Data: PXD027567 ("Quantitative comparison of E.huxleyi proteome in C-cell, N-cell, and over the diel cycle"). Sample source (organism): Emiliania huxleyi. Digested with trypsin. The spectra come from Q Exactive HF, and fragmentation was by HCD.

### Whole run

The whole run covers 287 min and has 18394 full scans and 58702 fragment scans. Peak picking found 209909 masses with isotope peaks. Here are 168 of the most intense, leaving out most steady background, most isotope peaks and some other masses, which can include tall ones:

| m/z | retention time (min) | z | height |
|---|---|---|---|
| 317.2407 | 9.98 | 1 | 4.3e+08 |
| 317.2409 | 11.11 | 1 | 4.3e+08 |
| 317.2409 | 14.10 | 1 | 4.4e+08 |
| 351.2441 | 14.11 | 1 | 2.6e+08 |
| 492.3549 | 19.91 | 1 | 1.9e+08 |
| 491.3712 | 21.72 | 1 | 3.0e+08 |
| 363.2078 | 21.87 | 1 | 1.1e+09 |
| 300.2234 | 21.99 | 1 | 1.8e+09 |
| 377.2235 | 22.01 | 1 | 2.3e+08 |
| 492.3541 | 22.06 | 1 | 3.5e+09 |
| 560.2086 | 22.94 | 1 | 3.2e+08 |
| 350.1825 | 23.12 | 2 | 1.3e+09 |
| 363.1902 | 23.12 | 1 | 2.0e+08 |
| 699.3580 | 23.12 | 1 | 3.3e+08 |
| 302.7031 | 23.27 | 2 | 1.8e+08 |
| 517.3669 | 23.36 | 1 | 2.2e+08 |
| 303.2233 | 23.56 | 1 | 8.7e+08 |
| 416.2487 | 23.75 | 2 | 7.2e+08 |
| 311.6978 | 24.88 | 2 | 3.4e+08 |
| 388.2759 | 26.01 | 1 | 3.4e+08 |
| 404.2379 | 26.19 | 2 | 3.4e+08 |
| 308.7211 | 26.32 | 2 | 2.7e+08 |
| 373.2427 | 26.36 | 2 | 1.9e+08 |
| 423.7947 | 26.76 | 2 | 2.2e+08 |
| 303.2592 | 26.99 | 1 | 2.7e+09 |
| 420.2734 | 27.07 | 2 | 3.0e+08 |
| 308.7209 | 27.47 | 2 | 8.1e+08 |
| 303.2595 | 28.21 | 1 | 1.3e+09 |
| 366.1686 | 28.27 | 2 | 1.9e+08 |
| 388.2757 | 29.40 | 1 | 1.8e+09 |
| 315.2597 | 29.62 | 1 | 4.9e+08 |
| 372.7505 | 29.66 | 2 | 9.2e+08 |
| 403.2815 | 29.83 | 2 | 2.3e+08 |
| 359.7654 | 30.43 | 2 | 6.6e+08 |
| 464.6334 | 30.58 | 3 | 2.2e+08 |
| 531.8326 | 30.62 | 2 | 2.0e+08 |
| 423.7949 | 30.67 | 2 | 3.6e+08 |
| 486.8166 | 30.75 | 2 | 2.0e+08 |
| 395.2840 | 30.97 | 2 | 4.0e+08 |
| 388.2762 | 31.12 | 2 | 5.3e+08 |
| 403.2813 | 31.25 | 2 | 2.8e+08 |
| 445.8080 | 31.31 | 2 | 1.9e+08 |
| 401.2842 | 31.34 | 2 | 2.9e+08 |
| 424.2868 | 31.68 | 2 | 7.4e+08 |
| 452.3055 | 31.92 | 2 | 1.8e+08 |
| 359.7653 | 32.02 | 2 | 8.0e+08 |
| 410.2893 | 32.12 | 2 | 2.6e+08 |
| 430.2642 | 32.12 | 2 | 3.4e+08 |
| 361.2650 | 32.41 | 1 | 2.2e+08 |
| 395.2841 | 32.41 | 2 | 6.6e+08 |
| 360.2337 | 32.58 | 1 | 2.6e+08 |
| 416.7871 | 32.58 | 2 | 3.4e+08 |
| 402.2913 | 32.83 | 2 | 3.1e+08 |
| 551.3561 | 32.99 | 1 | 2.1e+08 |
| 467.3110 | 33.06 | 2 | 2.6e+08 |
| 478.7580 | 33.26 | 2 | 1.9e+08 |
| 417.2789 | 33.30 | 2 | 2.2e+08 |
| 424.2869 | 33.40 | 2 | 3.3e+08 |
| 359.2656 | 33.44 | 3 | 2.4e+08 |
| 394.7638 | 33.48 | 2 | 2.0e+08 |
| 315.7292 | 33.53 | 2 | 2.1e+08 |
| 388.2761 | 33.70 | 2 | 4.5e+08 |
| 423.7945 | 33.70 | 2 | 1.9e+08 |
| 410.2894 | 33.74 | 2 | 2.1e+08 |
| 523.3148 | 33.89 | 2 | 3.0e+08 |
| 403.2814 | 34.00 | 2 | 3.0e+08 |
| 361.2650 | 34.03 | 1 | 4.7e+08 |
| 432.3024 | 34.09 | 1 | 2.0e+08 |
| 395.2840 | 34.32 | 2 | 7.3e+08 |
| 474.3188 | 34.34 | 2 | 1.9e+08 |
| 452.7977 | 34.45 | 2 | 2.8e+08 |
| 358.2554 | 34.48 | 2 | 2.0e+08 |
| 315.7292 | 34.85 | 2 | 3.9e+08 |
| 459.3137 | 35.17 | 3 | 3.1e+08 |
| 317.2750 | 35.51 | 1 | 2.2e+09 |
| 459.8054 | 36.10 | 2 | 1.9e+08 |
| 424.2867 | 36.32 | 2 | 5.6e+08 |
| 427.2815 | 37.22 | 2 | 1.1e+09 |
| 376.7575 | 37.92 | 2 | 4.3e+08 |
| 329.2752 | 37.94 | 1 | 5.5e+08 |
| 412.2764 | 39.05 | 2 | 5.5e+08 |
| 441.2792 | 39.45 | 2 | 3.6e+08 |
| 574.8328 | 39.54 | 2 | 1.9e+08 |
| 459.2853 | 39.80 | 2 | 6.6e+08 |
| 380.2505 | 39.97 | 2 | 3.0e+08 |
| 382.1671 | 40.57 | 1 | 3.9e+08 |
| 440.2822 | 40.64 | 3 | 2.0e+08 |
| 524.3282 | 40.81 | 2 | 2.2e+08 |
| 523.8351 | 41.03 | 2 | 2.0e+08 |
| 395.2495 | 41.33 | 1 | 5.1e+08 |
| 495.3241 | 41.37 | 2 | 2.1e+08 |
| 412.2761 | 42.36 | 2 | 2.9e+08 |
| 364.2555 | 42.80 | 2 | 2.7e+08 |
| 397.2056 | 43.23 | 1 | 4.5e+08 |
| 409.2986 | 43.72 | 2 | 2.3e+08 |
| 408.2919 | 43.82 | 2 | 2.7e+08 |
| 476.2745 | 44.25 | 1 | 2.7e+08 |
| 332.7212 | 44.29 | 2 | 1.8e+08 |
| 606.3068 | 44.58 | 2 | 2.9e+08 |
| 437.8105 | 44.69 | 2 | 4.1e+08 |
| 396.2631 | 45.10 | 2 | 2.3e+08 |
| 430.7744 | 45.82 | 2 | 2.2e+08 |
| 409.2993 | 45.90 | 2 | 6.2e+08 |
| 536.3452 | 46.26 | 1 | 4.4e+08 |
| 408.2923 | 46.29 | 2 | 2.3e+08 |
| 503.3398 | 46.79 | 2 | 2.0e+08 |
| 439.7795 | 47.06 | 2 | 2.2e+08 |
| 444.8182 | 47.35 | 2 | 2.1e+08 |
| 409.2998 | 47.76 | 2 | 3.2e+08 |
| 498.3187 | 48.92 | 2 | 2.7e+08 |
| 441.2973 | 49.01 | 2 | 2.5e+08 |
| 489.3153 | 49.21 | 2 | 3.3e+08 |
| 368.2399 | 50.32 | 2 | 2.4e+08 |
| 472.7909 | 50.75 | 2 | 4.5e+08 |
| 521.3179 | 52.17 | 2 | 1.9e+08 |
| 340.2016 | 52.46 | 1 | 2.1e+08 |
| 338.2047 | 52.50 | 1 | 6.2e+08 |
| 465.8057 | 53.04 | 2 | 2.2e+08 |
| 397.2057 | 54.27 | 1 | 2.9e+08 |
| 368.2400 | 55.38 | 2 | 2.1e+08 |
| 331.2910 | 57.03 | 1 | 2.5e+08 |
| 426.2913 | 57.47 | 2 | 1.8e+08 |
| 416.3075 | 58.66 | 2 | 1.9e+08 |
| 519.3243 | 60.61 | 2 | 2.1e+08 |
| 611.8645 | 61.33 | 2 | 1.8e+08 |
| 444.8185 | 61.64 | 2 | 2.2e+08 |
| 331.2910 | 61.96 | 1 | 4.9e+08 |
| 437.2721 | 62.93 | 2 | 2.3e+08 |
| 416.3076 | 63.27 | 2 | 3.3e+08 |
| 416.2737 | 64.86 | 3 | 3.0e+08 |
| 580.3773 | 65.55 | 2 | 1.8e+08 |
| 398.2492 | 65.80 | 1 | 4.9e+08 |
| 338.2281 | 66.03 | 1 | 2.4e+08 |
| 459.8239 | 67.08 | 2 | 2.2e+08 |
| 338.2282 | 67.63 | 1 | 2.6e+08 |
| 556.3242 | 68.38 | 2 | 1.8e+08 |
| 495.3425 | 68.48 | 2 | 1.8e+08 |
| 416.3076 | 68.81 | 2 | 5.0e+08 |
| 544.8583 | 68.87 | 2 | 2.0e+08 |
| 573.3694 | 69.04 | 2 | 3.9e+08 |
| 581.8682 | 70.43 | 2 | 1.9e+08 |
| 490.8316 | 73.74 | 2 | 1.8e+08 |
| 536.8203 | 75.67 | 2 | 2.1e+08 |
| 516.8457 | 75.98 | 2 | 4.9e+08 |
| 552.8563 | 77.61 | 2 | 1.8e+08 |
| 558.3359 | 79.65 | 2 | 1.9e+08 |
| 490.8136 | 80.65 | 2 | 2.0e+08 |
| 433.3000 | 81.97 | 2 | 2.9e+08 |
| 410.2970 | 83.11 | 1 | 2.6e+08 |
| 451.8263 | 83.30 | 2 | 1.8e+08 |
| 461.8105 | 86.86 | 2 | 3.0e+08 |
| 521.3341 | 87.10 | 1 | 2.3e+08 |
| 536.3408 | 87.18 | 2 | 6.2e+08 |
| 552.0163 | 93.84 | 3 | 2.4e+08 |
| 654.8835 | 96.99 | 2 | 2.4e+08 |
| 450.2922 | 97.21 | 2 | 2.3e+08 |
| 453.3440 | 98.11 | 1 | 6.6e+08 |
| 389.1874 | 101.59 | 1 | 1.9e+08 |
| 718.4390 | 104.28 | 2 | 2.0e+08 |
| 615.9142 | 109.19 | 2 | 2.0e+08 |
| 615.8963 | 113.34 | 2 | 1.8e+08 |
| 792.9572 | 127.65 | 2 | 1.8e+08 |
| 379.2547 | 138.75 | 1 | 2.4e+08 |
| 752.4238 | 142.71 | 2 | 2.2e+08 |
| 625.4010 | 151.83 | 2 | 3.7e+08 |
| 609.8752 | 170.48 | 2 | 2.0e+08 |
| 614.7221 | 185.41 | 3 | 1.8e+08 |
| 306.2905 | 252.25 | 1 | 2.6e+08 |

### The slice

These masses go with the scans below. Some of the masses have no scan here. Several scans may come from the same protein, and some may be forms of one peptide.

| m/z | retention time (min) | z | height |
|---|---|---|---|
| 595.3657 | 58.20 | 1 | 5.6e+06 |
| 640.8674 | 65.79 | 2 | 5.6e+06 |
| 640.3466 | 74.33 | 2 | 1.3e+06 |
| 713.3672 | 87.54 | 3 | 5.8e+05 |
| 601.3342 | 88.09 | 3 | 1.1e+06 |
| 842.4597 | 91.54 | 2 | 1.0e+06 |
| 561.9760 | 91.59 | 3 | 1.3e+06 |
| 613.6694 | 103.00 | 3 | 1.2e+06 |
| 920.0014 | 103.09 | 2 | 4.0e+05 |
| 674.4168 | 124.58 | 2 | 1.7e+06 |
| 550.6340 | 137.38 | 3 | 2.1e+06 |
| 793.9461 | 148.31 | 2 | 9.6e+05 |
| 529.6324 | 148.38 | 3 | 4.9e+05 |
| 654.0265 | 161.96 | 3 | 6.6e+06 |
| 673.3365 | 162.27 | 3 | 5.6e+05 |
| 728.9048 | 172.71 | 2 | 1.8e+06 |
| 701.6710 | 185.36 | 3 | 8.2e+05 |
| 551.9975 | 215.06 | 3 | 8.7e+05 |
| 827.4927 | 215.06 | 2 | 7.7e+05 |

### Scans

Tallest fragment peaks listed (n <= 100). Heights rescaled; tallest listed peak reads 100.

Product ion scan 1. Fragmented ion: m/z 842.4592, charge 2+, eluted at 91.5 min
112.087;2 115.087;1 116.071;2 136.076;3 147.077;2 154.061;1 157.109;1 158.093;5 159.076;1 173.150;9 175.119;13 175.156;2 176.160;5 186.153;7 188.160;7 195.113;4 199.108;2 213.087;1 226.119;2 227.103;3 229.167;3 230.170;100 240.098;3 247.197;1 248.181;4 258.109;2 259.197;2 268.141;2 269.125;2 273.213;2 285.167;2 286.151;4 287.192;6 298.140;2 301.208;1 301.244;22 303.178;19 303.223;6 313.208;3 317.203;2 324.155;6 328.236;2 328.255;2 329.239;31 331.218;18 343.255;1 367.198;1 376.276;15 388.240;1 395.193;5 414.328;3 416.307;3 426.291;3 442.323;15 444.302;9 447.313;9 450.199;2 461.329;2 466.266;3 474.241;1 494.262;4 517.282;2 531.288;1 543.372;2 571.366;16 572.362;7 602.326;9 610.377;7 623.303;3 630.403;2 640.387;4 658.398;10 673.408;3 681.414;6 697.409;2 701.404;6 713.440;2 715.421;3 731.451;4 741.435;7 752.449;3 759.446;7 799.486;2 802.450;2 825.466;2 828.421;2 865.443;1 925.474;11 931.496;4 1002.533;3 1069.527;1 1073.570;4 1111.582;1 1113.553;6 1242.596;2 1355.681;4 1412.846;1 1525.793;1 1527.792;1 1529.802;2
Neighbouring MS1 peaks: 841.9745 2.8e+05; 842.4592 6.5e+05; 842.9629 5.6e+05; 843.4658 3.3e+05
Annotated peaks: 175.119 (y1); 303.178 (y2); 531.288 (y4); 602.326 (y5); 828.421 (y7); 925.474 (y8); 1113.553 (y10); 1242.596 (y11); 1355.681 (y12); 329.239 (b1); 442.323 (b2); 571.366 (b3); 658.398 (b4); 759.446 (b5); 157.109 (y1-H2O); 158.093 (y1-NH3); 285.167 (y2-H2O); 286.151 (y2-NH3); 640.387 (b4-H2O); 741.435 (b5-H2O); 301.244 (a1); 414.328 (a2); 543.372 (a3); 630.403 (a4); 731.451 (a5); 298.140 (int(PEA)); 324.155 (int(PPE)); 395.193 (int(PPEA)); 494.262 (int(PPEAV)); 623.303 (int(PPEAVE)); 112.087 (imm(R-NH3)); 230.170 (whole tag)
Putative IDs:
1) (+229.16)-VLESTPPEAVEQR, probability 99%

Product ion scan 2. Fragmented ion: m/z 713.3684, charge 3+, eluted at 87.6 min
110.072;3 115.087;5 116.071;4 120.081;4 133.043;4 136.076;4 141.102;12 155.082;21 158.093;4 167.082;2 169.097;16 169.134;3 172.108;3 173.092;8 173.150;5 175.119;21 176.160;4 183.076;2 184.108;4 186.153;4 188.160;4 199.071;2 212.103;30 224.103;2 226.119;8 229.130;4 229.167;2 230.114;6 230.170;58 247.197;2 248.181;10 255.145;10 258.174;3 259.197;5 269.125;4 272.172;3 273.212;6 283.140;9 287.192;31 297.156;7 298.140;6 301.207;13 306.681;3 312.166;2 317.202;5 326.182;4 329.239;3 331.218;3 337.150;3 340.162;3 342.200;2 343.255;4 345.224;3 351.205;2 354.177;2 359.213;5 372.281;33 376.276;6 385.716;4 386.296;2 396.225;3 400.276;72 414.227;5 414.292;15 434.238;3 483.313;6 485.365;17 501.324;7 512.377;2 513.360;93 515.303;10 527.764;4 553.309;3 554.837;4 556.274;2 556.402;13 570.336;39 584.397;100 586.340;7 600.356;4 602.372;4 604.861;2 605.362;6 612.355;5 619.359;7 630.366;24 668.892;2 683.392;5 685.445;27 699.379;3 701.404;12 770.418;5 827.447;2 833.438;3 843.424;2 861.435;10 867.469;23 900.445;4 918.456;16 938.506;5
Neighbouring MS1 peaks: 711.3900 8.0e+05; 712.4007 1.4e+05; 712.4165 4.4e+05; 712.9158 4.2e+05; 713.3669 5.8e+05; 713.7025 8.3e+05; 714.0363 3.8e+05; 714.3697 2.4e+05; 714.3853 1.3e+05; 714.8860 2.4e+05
Annotated peaks: 175.119 (y1); 345.224 (y3); 570.336 (y5); 699.379 (y6); 770.418 (y7); 385.716 (y7²⁺); 867.469 (y8); 434.238 (y8²⁺); 938.506 (y9); 301.207 (b1); 414.292 (b2); 501.324 (b3); 630.366 (b4); 701.404 (b5); 861.435 (b6); 918.456 (b7); 158.093 (y1-NH3); 553.309 (y5-NH3); 483.313 (b3-H2O); 612.355 (b4-H2O); 683.392 (b5-H2O); 843.424 (b6-H2O); 900.445 (b7-H2O); 273.212 (a1); 386.296 (a2); 602.372 (a4); 833.438 (a6); 212.103 (int(GPG)); 269.125 (int(GPGG)); 283.140 (int(PGGA)); 297.156 (int(PQA)); 298.140 (int(PAE)); 354.177 (int(PGGAA)); 396.225 (int(PQAV)); 133.043 (imm(C(cam))); 230.170 (whole tag)
Putative IDs:
1) (+229.16)-ALSEAC(+57.02)GPGGAAPAEPQAVR, probability 99%

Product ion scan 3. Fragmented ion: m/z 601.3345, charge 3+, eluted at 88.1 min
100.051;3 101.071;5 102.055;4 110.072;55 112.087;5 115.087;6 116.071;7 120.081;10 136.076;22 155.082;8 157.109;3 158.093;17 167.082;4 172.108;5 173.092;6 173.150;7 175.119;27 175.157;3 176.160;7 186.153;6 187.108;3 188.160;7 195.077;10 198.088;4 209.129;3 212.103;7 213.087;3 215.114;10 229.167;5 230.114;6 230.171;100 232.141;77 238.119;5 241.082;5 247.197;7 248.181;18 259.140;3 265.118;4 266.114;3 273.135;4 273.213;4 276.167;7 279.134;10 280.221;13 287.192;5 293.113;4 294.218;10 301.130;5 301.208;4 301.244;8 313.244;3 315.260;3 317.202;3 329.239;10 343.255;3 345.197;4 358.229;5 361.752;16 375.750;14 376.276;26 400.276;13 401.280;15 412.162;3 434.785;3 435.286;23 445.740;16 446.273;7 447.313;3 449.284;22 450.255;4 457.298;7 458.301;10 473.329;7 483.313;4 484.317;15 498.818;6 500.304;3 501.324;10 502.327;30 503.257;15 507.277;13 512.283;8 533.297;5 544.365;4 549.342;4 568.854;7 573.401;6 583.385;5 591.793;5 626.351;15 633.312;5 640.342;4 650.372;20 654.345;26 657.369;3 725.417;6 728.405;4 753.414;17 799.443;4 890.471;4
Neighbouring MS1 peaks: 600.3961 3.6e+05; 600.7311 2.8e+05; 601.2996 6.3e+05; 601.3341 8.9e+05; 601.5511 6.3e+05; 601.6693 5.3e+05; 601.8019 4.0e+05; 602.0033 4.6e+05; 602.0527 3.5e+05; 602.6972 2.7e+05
Annotated peaks: 175.119 (y1); 232.141 (y2); 503.257 (y5); 294.218 (b1²⁺); 375.750 (b2²⁺); 449.284 (b3²⁺); 498.818 (b4²⁺); 549.342 (b5²⁺); 650.372 (b7²⁺); 157.109 (y1-H2O); 158.093 (y1-NH3); 215.114 (y2-NH3); 301.130 (y6-NH3²⁺); 112.087 (imm(R-NH3)); 120.081 (imm(F)); 136.076 (imm(Y)); 230.171 (whole tag)
Putative IDs:
1) (+229.16)-K(+229.16)YFVTSDVGDGR, probability 99%

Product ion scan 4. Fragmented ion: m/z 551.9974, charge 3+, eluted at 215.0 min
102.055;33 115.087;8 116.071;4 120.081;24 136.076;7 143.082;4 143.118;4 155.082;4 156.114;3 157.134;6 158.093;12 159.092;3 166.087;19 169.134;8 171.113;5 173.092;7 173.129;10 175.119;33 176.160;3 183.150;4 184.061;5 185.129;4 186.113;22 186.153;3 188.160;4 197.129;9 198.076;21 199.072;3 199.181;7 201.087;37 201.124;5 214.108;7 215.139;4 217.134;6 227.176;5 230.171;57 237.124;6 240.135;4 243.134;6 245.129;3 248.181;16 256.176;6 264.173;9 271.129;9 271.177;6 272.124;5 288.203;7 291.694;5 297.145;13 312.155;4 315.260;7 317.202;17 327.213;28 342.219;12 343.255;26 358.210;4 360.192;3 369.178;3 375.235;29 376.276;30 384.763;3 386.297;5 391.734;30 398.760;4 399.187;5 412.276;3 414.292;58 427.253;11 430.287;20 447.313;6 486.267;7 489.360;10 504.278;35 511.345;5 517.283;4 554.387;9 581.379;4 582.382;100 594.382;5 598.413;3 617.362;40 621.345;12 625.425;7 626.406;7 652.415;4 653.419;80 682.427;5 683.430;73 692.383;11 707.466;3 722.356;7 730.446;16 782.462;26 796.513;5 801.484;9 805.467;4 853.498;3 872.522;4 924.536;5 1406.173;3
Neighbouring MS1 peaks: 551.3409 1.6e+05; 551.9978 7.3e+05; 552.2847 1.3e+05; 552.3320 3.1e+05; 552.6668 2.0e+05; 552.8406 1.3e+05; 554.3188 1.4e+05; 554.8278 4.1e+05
Annotated peaks: 175.119 (y1); 288.203 (y2); 375.235 (y3); 504.278 (y4); 617.362 (y5); 730.446 (y6); 801.484 (y7); 872.522 (y8); 343.255 (b1); 414.292 (b2); 511.345 (b3); 582.382 (b4); 653.419 (b5); 782.462 (b6); 853.498 (b7); 924.536 (b8); 158.093 (y1-NH3); 271.177 (y2-NH3); 358.210 (y3-NH3); 486.267 (y4-H2O); 315.260 (a1); 386.297 (a2); 554.387 (a4); 625.425 (a5); 240.135 (int(APA)); 272.124 (int(AAE)); 369.178 (int(PAAE)); 427.253 (int(ALLE)); 102.055 (imm(E)); 230.171 (whole tag)
Putative IDs:
1) (+229.16)-LAPAAEAALLESLR, probability 99%

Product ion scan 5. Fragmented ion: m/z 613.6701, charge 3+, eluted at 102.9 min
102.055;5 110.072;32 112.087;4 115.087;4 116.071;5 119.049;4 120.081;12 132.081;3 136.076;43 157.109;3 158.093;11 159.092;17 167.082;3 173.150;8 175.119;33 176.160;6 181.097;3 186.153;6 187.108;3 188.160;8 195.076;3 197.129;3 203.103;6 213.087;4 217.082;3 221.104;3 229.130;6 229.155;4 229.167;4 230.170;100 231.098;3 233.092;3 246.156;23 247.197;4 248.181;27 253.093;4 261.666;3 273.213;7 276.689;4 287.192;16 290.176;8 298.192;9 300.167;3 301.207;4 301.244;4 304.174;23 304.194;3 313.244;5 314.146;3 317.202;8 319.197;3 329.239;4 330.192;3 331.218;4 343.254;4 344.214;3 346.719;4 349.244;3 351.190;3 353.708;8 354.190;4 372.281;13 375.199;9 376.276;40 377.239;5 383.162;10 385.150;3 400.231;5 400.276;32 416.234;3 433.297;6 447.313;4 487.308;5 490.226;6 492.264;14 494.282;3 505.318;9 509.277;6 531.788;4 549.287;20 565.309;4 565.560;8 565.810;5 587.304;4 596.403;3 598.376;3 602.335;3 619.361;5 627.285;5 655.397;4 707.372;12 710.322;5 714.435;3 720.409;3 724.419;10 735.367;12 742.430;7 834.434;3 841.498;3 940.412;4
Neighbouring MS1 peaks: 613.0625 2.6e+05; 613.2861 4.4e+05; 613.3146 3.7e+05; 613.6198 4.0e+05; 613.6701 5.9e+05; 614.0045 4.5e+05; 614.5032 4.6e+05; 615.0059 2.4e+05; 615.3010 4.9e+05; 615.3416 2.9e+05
Annotated peaks: 376.276 (y1); 505.318 (y2); 619.361 (y3); 720.409 (y4); 549.287 (y7²⁺); 287.192 (b1); 400.276 (b2); 598.376 (b4); 655.397 (b5); 742.430 (b6); 841.498 (b7); 487.308 (y2-H2O); 602.335 (y3-NH3); 724.419 (b6-H2O); 372.281 (a2); 714.435 (a6); 102.055 (imm(E)); 136.076 (imm(Y)); 230.170 (whole tag)
Putative IDs:
1) (+229.16)-GIPTGSVYDTNEK(+229.16), probability 99%

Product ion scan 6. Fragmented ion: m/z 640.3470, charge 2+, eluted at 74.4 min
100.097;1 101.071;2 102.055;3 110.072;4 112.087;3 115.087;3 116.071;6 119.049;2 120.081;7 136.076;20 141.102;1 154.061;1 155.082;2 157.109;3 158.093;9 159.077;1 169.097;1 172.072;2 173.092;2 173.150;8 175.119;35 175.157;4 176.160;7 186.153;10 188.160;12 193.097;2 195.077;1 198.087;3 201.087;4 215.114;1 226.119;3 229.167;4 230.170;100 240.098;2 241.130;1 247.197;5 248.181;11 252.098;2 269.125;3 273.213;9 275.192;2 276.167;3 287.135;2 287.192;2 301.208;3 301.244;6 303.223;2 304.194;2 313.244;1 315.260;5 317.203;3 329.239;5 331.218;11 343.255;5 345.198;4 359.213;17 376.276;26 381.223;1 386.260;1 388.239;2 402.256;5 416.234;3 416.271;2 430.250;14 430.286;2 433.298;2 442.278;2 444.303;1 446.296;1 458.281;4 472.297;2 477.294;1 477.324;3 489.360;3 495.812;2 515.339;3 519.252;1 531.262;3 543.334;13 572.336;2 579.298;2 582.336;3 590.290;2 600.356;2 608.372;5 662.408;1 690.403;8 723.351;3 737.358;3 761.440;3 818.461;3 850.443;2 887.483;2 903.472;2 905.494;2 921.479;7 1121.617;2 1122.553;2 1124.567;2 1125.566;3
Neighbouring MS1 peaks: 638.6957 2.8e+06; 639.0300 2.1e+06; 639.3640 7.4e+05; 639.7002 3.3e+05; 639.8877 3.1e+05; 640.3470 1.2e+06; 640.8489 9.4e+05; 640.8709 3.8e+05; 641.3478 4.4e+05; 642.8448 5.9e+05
Annotated peaks: 175.119 (y1); 519.252 (y5); 590.290 (y6); 737.358 (y7); 850.443 (y8); 921.479 (y9); 359.213 (b1); 430.250 (b2); 543.334 (b3); 690.403 (b4); 761.440 (b5); 818.461 (b6); 905.494 (b7); 157.109 (y1-H2O); 158.093 (y1-NH3); 287.135 (y2-NH3); 903.472 (y9-H2O); 887.483 (b7-H2O); 331.218 (a1); 402.256 (a2); 515.339 (a3); 662.408 (a4); 102.055 (imm(E)); 112.087 (imm(R-NH3)); 120.081 (imm(F)); 230.170 (whole tag)
Putative IDs:
1) (+229.16)-EALFAGSAER, probability 99%

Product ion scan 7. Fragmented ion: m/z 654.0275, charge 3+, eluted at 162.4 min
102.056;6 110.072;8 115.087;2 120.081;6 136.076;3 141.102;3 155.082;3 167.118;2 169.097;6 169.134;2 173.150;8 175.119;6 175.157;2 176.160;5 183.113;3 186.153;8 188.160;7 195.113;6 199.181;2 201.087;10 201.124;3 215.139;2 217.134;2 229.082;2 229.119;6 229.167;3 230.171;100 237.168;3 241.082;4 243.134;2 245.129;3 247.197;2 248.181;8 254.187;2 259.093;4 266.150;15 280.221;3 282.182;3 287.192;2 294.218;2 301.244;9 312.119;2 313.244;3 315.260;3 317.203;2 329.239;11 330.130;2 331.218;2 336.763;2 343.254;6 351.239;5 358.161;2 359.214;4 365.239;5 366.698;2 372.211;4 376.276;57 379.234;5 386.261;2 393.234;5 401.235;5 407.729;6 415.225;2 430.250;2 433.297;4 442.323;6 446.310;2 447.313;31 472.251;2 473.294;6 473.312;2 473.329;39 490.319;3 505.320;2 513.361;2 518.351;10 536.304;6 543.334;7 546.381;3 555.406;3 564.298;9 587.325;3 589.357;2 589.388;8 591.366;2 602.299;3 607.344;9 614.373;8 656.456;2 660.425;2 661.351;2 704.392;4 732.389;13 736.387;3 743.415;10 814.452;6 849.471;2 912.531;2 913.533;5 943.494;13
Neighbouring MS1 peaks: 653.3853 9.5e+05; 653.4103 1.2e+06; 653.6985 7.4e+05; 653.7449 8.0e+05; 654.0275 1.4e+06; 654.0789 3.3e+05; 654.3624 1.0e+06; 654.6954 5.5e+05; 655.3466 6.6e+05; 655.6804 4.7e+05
Annotated peaks: 376.276 (y1); 447.313 (y2); 518.351 (y3); 589.388 (y4); 660.425 (y5); 359.214 (b1); 430.250 (b2); 543.334 (b3); 614.373 (b4); 743.415 (b5); 814.452 (b6); 943.494 (b7); 331.218 (a1); 312.119 (int(EAE-H2O)); 330.130 (int(EAE)); 358.161 (int(EVE)); 102.056 (imm(E)); 230.171 (whole tag)
Putative IDs:
1) (+229.16)-EALAEAEVEEAAAAK(+229.16), probability 99%

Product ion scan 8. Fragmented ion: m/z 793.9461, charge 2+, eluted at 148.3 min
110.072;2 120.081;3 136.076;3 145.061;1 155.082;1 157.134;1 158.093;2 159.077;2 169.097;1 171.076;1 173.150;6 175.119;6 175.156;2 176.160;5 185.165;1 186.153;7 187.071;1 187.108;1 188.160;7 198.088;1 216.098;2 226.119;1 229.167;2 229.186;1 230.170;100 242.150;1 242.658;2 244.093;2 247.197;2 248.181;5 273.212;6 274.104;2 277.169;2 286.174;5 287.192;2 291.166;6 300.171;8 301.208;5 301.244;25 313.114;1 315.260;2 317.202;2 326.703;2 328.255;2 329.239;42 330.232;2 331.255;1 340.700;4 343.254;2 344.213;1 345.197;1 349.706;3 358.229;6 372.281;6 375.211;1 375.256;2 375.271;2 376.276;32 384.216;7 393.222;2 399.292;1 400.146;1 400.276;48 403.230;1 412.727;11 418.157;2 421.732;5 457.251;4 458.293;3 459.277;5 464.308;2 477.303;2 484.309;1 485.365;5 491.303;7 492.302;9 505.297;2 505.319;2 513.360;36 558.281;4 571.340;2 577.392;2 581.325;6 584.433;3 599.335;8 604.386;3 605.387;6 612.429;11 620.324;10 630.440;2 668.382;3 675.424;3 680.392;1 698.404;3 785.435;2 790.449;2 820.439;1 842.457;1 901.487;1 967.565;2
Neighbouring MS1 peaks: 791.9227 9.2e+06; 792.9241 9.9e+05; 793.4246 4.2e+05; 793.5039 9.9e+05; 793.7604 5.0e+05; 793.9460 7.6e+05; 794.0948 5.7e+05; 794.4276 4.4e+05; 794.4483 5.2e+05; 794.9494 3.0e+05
Annotated peaks: 376.276 (y1); 505.319 (y2); 668.382 (y3); 967.565 (y6); 301.208 (b1); 358.229 (b2); 505.297 (b3); 620.324 (b4); 820.439 (b6); 273.212 (a1); 330.232 (a2); 477.303 (a3); 785.435 (prec-NH3²⁺); 120.081 (imm(F)); 136.076 (imm(Y)); 230.170 (whole tag)
Putative IDs:
1) (+229.16)-AGFDVTVYEK(+229.16), probability 90%

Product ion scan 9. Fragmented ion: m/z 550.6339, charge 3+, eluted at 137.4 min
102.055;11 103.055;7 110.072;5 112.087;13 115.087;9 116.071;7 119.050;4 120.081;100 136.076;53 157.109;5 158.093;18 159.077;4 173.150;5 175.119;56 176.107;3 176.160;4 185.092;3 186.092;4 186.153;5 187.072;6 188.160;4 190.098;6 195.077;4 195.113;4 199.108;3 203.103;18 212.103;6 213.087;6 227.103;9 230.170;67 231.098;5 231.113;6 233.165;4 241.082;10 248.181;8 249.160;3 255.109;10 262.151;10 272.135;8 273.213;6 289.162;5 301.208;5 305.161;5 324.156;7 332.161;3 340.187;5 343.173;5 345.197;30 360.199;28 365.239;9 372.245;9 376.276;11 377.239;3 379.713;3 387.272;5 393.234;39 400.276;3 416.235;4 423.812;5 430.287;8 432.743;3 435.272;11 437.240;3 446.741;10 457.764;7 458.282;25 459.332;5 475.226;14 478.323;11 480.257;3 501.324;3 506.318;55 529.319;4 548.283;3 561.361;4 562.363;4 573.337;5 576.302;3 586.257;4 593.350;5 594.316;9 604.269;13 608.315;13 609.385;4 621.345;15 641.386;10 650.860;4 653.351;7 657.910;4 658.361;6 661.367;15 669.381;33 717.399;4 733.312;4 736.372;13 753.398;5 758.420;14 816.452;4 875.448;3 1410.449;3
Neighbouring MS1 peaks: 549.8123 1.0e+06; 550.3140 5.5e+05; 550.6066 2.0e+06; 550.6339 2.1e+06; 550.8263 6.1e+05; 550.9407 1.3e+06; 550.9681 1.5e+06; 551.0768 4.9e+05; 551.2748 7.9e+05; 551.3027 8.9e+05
Annotated peaks: 175.119 (y1); 435.272 (y3); 661.367 (y5); 758.420 (y6); 379.713 (y6²⁺); 457.764 (y7²⁺); 653.351 (y10²⁺); 345.197 (b1); 458.282 (b2); 621.345 (b3); 736.372 (b4); 446.741 (b5²⁺); 608.315 (b8²⁺); 157.109 (y1-H2O); 158.093 (y1-NH3); 305.161 (y2-NH3); 875.448 (b5-NH3); 430.287 (a2); 593.350 (a3); 324.156 (int(PPE)); 340.187 (int(PEL)); 437.240 (int(PPEL)); 480.257 (int(RPPE)); 548.283 (int(LYDR)); 102.055 (imm(E)); 112.087 (imm(R-NH3)); 120.081 (imm(F)); 136.076 (imm(Y)); 230.170 (whole tag)
Putative IDs:
1) (+229.16)-DLYDRPPELFR, probability 99%

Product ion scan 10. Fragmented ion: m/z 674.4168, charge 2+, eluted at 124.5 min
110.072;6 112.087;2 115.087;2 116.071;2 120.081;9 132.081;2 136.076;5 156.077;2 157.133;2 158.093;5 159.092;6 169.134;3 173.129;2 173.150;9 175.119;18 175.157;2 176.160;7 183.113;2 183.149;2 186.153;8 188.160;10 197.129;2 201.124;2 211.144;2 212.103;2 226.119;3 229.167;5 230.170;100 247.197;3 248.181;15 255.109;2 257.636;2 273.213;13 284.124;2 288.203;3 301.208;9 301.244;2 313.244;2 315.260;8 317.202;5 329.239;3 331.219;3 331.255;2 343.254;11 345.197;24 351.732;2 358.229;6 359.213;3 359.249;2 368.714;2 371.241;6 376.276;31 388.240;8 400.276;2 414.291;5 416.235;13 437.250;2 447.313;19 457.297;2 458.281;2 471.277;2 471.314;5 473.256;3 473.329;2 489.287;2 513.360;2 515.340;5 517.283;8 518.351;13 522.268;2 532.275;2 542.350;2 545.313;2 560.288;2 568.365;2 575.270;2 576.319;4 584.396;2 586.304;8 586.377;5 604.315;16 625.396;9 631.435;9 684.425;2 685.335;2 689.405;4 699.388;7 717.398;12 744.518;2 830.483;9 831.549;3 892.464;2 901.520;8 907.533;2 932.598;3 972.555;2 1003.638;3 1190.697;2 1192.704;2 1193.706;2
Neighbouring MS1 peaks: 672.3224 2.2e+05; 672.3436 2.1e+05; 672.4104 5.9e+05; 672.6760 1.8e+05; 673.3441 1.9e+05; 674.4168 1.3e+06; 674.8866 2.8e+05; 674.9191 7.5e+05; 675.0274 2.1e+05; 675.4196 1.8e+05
Annotated peaks: 376.276 (y1); 447.313 (y2); 518.351 (y3); 631.435 (y4); 744.518 (y5); 831.549 (y6); 932.598 (y7); 1003.638 (y8); 345.197 (b1); 416.235 (b2); 517.283 (b3); 604.315 (b4); 717.398 (b5); 830.483 (b6); 901.520 (b7); 972.555 (b8); 359.249 (y1-NH3); 586.304 (b4-H2O); 699.388 (b5-H2O); 317.202 (a1); 388.240 (a2); 489.287 (a3); 576.319 (a4); 689.405 (a5); 230.170 (whole tag)
Putative IDs:
1) (+229.16)-DATSLLAAK(+229.16), probability 99%

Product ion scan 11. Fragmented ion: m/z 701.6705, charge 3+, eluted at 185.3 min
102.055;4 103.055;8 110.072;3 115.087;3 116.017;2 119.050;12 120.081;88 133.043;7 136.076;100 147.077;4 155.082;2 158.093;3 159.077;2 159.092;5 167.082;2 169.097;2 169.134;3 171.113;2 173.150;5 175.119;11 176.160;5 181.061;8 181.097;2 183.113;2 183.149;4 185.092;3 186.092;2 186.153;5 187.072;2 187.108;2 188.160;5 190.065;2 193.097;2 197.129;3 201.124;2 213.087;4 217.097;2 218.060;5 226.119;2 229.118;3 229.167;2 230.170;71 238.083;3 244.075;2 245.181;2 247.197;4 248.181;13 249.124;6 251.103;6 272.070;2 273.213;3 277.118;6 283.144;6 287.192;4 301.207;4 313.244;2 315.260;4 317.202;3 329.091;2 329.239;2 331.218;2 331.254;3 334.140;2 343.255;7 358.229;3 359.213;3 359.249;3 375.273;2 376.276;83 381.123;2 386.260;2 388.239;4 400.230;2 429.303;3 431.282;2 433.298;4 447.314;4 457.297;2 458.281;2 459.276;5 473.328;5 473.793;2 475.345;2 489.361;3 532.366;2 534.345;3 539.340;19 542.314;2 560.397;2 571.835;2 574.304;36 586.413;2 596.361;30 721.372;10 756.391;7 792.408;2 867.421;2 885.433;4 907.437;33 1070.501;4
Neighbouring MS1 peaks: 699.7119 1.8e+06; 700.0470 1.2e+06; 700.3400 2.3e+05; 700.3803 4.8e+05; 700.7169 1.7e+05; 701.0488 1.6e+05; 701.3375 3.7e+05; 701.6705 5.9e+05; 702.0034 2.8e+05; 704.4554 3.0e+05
Annotated peaks: 376.276 (y1); 539.340 (y2); 596.361 (y3); 756.391 (y4); 885.433 (y5); 287.192 (b1); 388.239 (b2); 459.276 (b3); 574.304 (b4); 721.372 (b5); 792.408 (b6); 907.437 (b7); 1070.501 (b8); 359.249 (y1-NH3); 867.421 (y5-H2O); 431.282 (a3); 159.077 (int(AD-CO)); 187.072 (int(AD)); 190.065 (int(C(+57.02)G-CO)); 218.060 (int(C(+57.02)G)); 249.124 (int(FE-CO)); 277.118 (int(FE)); 334.140 (int(ADF)); 381.123 (int(C(+57.02)GY)); 102.055 (imm(E)); 120.081 (imm(F)); 133.043 (imm(C(cam))); 136.076 (imm(Y)); 230.170 (whole tag)
Putative IDs:
1) (+229.16)-GTADFADYFEC(+57.02)GYK(+229.16) with an M+1 precursor, probability 99%

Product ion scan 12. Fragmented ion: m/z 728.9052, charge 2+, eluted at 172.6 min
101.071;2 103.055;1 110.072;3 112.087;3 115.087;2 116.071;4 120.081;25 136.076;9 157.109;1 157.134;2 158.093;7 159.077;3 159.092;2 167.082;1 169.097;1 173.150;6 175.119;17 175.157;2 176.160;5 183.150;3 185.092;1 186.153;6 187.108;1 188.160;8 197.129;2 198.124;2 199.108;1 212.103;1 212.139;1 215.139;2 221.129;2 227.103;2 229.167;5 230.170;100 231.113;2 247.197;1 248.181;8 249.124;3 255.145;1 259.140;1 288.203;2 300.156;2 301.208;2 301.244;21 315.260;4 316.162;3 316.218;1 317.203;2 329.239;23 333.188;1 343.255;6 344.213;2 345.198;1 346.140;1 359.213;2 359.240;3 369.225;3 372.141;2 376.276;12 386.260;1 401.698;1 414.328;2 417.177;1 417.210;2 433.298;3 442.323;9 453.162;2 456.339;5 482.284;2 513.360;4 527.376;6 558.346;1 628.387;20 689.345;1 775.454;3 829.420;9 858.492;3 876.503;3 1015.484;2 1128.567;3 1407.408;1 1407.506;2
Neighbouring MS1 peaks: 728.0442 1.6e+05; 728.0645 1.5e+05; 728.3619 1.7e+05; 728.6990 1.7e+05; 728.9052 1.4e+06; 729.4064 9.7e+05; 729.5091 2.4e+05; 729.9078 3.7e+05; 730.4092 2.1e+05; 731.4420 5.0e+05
Annotated peaks: 175.119 (y1); 333.188 (y3); 829.420 (y7); 1015.484 (y9); 1128.567 (y10); 329.239 (b1); 442.323 (b2); 513.360 (b3); 628.387 (b4); 775.454 (b5); 876.503 (b6); 157.109 (y1-H2O); 158.093 (y1-NH3); 259.140 (y2-NH3); 316.162 (y3-NH3); 417.210 (y4-NH3); 858.492 (b6-H2O); 301.244 (a1); 414.328 (a2); 300.156 (int(IAD)); 112.087 (imm(R-NH3)); 120.081 (imm(F)); 230.170 (whole tag)
Putative IDs:
1) (+229.16)-VIADFTFTGTR, probability 99%

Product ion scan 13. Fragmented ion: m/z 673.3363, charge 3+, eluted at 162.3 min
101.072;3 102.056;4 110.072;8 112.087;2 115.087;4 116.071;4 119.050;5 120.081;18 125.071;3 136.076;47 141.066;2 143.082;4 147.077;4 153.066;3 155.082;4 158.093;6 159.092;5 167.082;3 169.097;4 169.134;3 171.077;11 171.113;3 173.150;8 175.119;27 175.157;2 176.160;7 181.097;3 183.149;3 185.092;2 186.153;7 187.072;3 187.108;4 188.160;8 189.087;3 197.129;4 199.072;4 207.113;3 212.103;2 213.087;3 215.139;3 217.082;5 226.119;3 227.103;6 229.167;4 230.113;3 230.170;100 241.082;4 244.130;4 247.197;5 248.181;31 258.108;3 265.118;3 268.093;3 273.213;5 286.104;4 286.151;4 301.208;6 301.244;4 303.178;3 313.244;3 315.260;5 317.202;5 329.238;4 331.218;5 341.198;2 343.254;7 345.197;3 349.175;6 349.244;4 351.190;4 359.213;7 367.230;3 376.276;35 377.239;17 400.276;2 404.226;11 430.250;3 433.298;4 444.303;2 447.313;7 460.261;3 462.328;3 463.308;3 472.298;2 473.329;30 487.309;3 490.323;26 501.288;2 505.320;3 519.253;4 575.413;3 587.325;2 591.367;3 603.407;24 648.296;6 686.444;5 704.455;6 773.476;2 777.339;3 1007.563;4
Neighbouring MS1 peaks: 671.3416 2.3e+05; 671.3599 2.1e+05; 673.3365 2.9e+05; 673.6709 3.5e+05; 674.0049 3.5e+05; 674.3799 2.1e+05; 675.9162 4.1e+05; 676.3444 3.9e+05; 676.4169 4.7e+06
Annotated peaks: 175.119 (y1); 303.178 (y2); 404.226 (y3); 519.253 (y4); 648.296 (y5); 777.339 (y6); 377.239 (b1); 490.323 (b2); 603.407 (b3); 704.455 (b4); 1007.563 (b7); 158.093 (y1-NH3); 286.151 (y2-NH3); 686.444 (b4-H2O); 773.476 (b5-H2O); 349.244 (a1); 462.328 (a2); 575.413 (a3); 101.072 (imm(Q)); 102.056 (imm(E)); 112.087 (imm(R-NH3)); 120.081 (imm(F)); 136.076 (imm(Y)); 230.170 (whole tag)
Putative IDs:
1) (+229.16)-FLLTSTDAYEEDTQR, probability 99%

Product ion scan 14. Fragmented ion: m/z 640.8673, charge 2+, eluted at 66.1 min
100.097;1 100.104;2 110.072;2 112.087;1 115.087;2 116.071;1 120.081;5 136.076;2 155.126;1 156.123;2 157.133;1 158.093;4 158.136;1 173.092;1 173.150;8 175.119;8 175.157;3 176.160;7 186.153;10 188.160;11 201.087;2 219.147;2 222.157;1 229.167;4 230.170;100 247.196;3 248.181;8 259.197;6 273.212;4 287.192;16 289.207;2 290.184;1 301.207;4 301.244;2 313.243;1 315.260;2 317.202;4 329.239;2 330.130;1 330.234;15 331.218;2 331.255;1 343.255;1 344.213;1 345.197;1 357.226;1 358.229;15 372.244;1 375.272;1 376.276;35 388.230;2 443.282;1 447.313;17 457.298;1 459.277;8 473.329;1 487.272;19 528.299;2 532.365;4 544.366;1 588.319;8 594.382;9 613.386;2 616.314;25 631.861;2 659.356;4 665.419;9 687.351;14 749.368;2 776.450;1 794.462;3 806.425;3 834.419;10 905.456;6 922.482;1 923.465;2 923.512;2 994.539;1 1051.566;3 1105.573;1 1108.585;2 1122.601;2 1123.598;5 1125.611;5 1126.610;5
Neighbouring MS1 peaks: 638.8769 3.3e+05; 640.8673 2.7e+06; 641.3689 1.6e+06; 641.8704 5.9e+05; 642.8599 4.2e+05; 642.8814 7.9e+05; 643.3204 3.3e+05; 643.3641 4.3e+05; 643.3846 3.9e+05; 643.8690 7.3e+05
Annotated peaks: 376.276 (y1); 447.313 (y2); 594.382 (y3); 665.419 (y4); 794.462 (y5); 923.512 (y6); 994.539 (y7); 287.192 (b1); 358.229 (b2); 487.272 (b3); 616.314 (b4); 687.351 (b5); 834.419 (b6); 905.456 (b7); 776.450 (y5-H2O); 259.197 (a1); 330.234 (a2); 459.277 (a3); 588.319 (a4); 659.356 (a5); 806.425 (a6); 631.861 (prec-H2O²⁺); 173.092 (int(AE-CO)); 201.087 (int(AE)); 330.130 (int(AEE)); 120.081 (imm(F)); 230.170 (whole tag)
Putative IDs:
1) (+229.16)-GAEEAFAK(+229.16), probability 99%

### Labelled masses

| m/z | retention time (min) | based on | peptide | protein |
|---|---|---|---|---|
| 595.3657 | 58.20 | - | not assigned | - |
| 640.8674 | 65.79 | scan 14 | (+229.16)-GAEEAFAK(+229.16) | FAD-binding domain-containing protein (A0A7S3WE39) |
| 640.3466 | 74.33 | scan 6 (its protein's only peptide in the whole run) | (+229.16)-EALFAGSAER | Amidohydrolase-related domain-containing protein (R1FKK9) (rests on one peptide) |
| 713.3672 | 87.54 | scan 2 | (+229.16)-ALSEAC(+57.02)GPGGAAPAEPQAVR | FAD-binding domain-containing protein (A0A7S3WE39) |
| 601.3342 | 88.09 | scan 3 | (+229.16)-K(+229.16)YFVTSDVGDGR | FAD-binding domain-containing protein (A0A7S3WE39) |
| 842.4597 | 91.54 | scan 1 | (+229.16)-VLESTPPEAVEQR | FAD-binding domain-containing protein (A0A7S3WE39) |
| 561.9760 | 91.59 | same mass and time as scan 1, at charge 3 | (+229.16)-VLESTPPEAVEQR | FAD-binding domain-containing protein (A0A7S3WE39) |
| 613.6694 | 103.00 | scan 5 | (+229.16)-GIPTGSVYDTNEK(+229.16) | Uncharacterized protein (A0A6T0CVJ8) |
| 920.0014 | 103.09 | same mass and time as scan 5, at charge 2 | (+229.16)-GIPTGSVYDTNEK(+229.16) | Uncharacterized protein (A0A6T0CVJ8) |
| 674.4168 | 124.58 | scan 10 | (+229.16)-DATSLLAAK(+229.16) | W2 domain-containing protein (A0A7S3X2J2) |
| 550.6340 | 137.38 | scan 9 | (+229.16)-DLYDRPPELFR | FAD-binding domain-containing protein (A0A7S3WE39) |
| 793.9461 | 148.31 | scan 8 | (+229.16)-AGFDVTVYEK(+229.16) | FAD-binding domain-containing protein (A0A7S3WE39) |
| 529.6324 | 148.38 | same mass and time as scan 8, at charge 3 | (+229.16)-AGFDVTVYEK(+229.16) | FAD-binding domain-containing protein (A0A7S3WE39) |
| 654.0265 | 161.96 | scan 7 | (+229.16)-EALAEAEVEEAAAAK(+229.16) | W2 domain-containing protein (A0A7S3X2J2) |
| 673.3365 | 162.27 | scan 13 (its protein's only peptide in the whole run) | (+229.16)-FLLTSTDAYEEDTQR | Sulfotransferase domain-containing protein (A0A7S3W3K9) (rests on one peptide) |
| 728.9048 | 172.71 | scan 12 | (+229.16)-VIADFTFTGTR | FAD-binding domain-containing protein (A0A7S3WE39) |
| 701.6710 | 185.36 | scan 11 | (+229.16)-GTADFADYFEC(+57.02)GYK(+229.16) with an M+1 precursor | FAD-binding domain-containing protein (A0A7S3WE39) |
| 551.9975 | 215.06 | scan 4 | (+229.16)-LAPAAEAALLESLR | W2 domain-containing protein (A0A7S3X2J2) |
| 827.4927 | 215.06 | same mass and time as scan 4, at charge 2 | (+229.16)-LAPAAEAALLESLR | W2 domain-containing protein (A0A7S3X2J2) |

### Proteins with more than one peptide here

- Scans 1, 2, 3, 8, 9, 11, 12 and 14: 8 peptides of FAD-binding domain-containing protein (EHUX00137_LOCUS19422, A0A7S3WE39). These scans cover residues 81-90, 122-132, 289-302, 309-320, 371-394, 432-451 and 548-555 of its 586 residues.
- Scans 4, 7 and 10: 3 peptides of W2 domain-containing protein (EHUX00137_LOCUS42897, A0A7S3X2J2). These scans cover residues 19-32 and 211-234 of its 367 residues.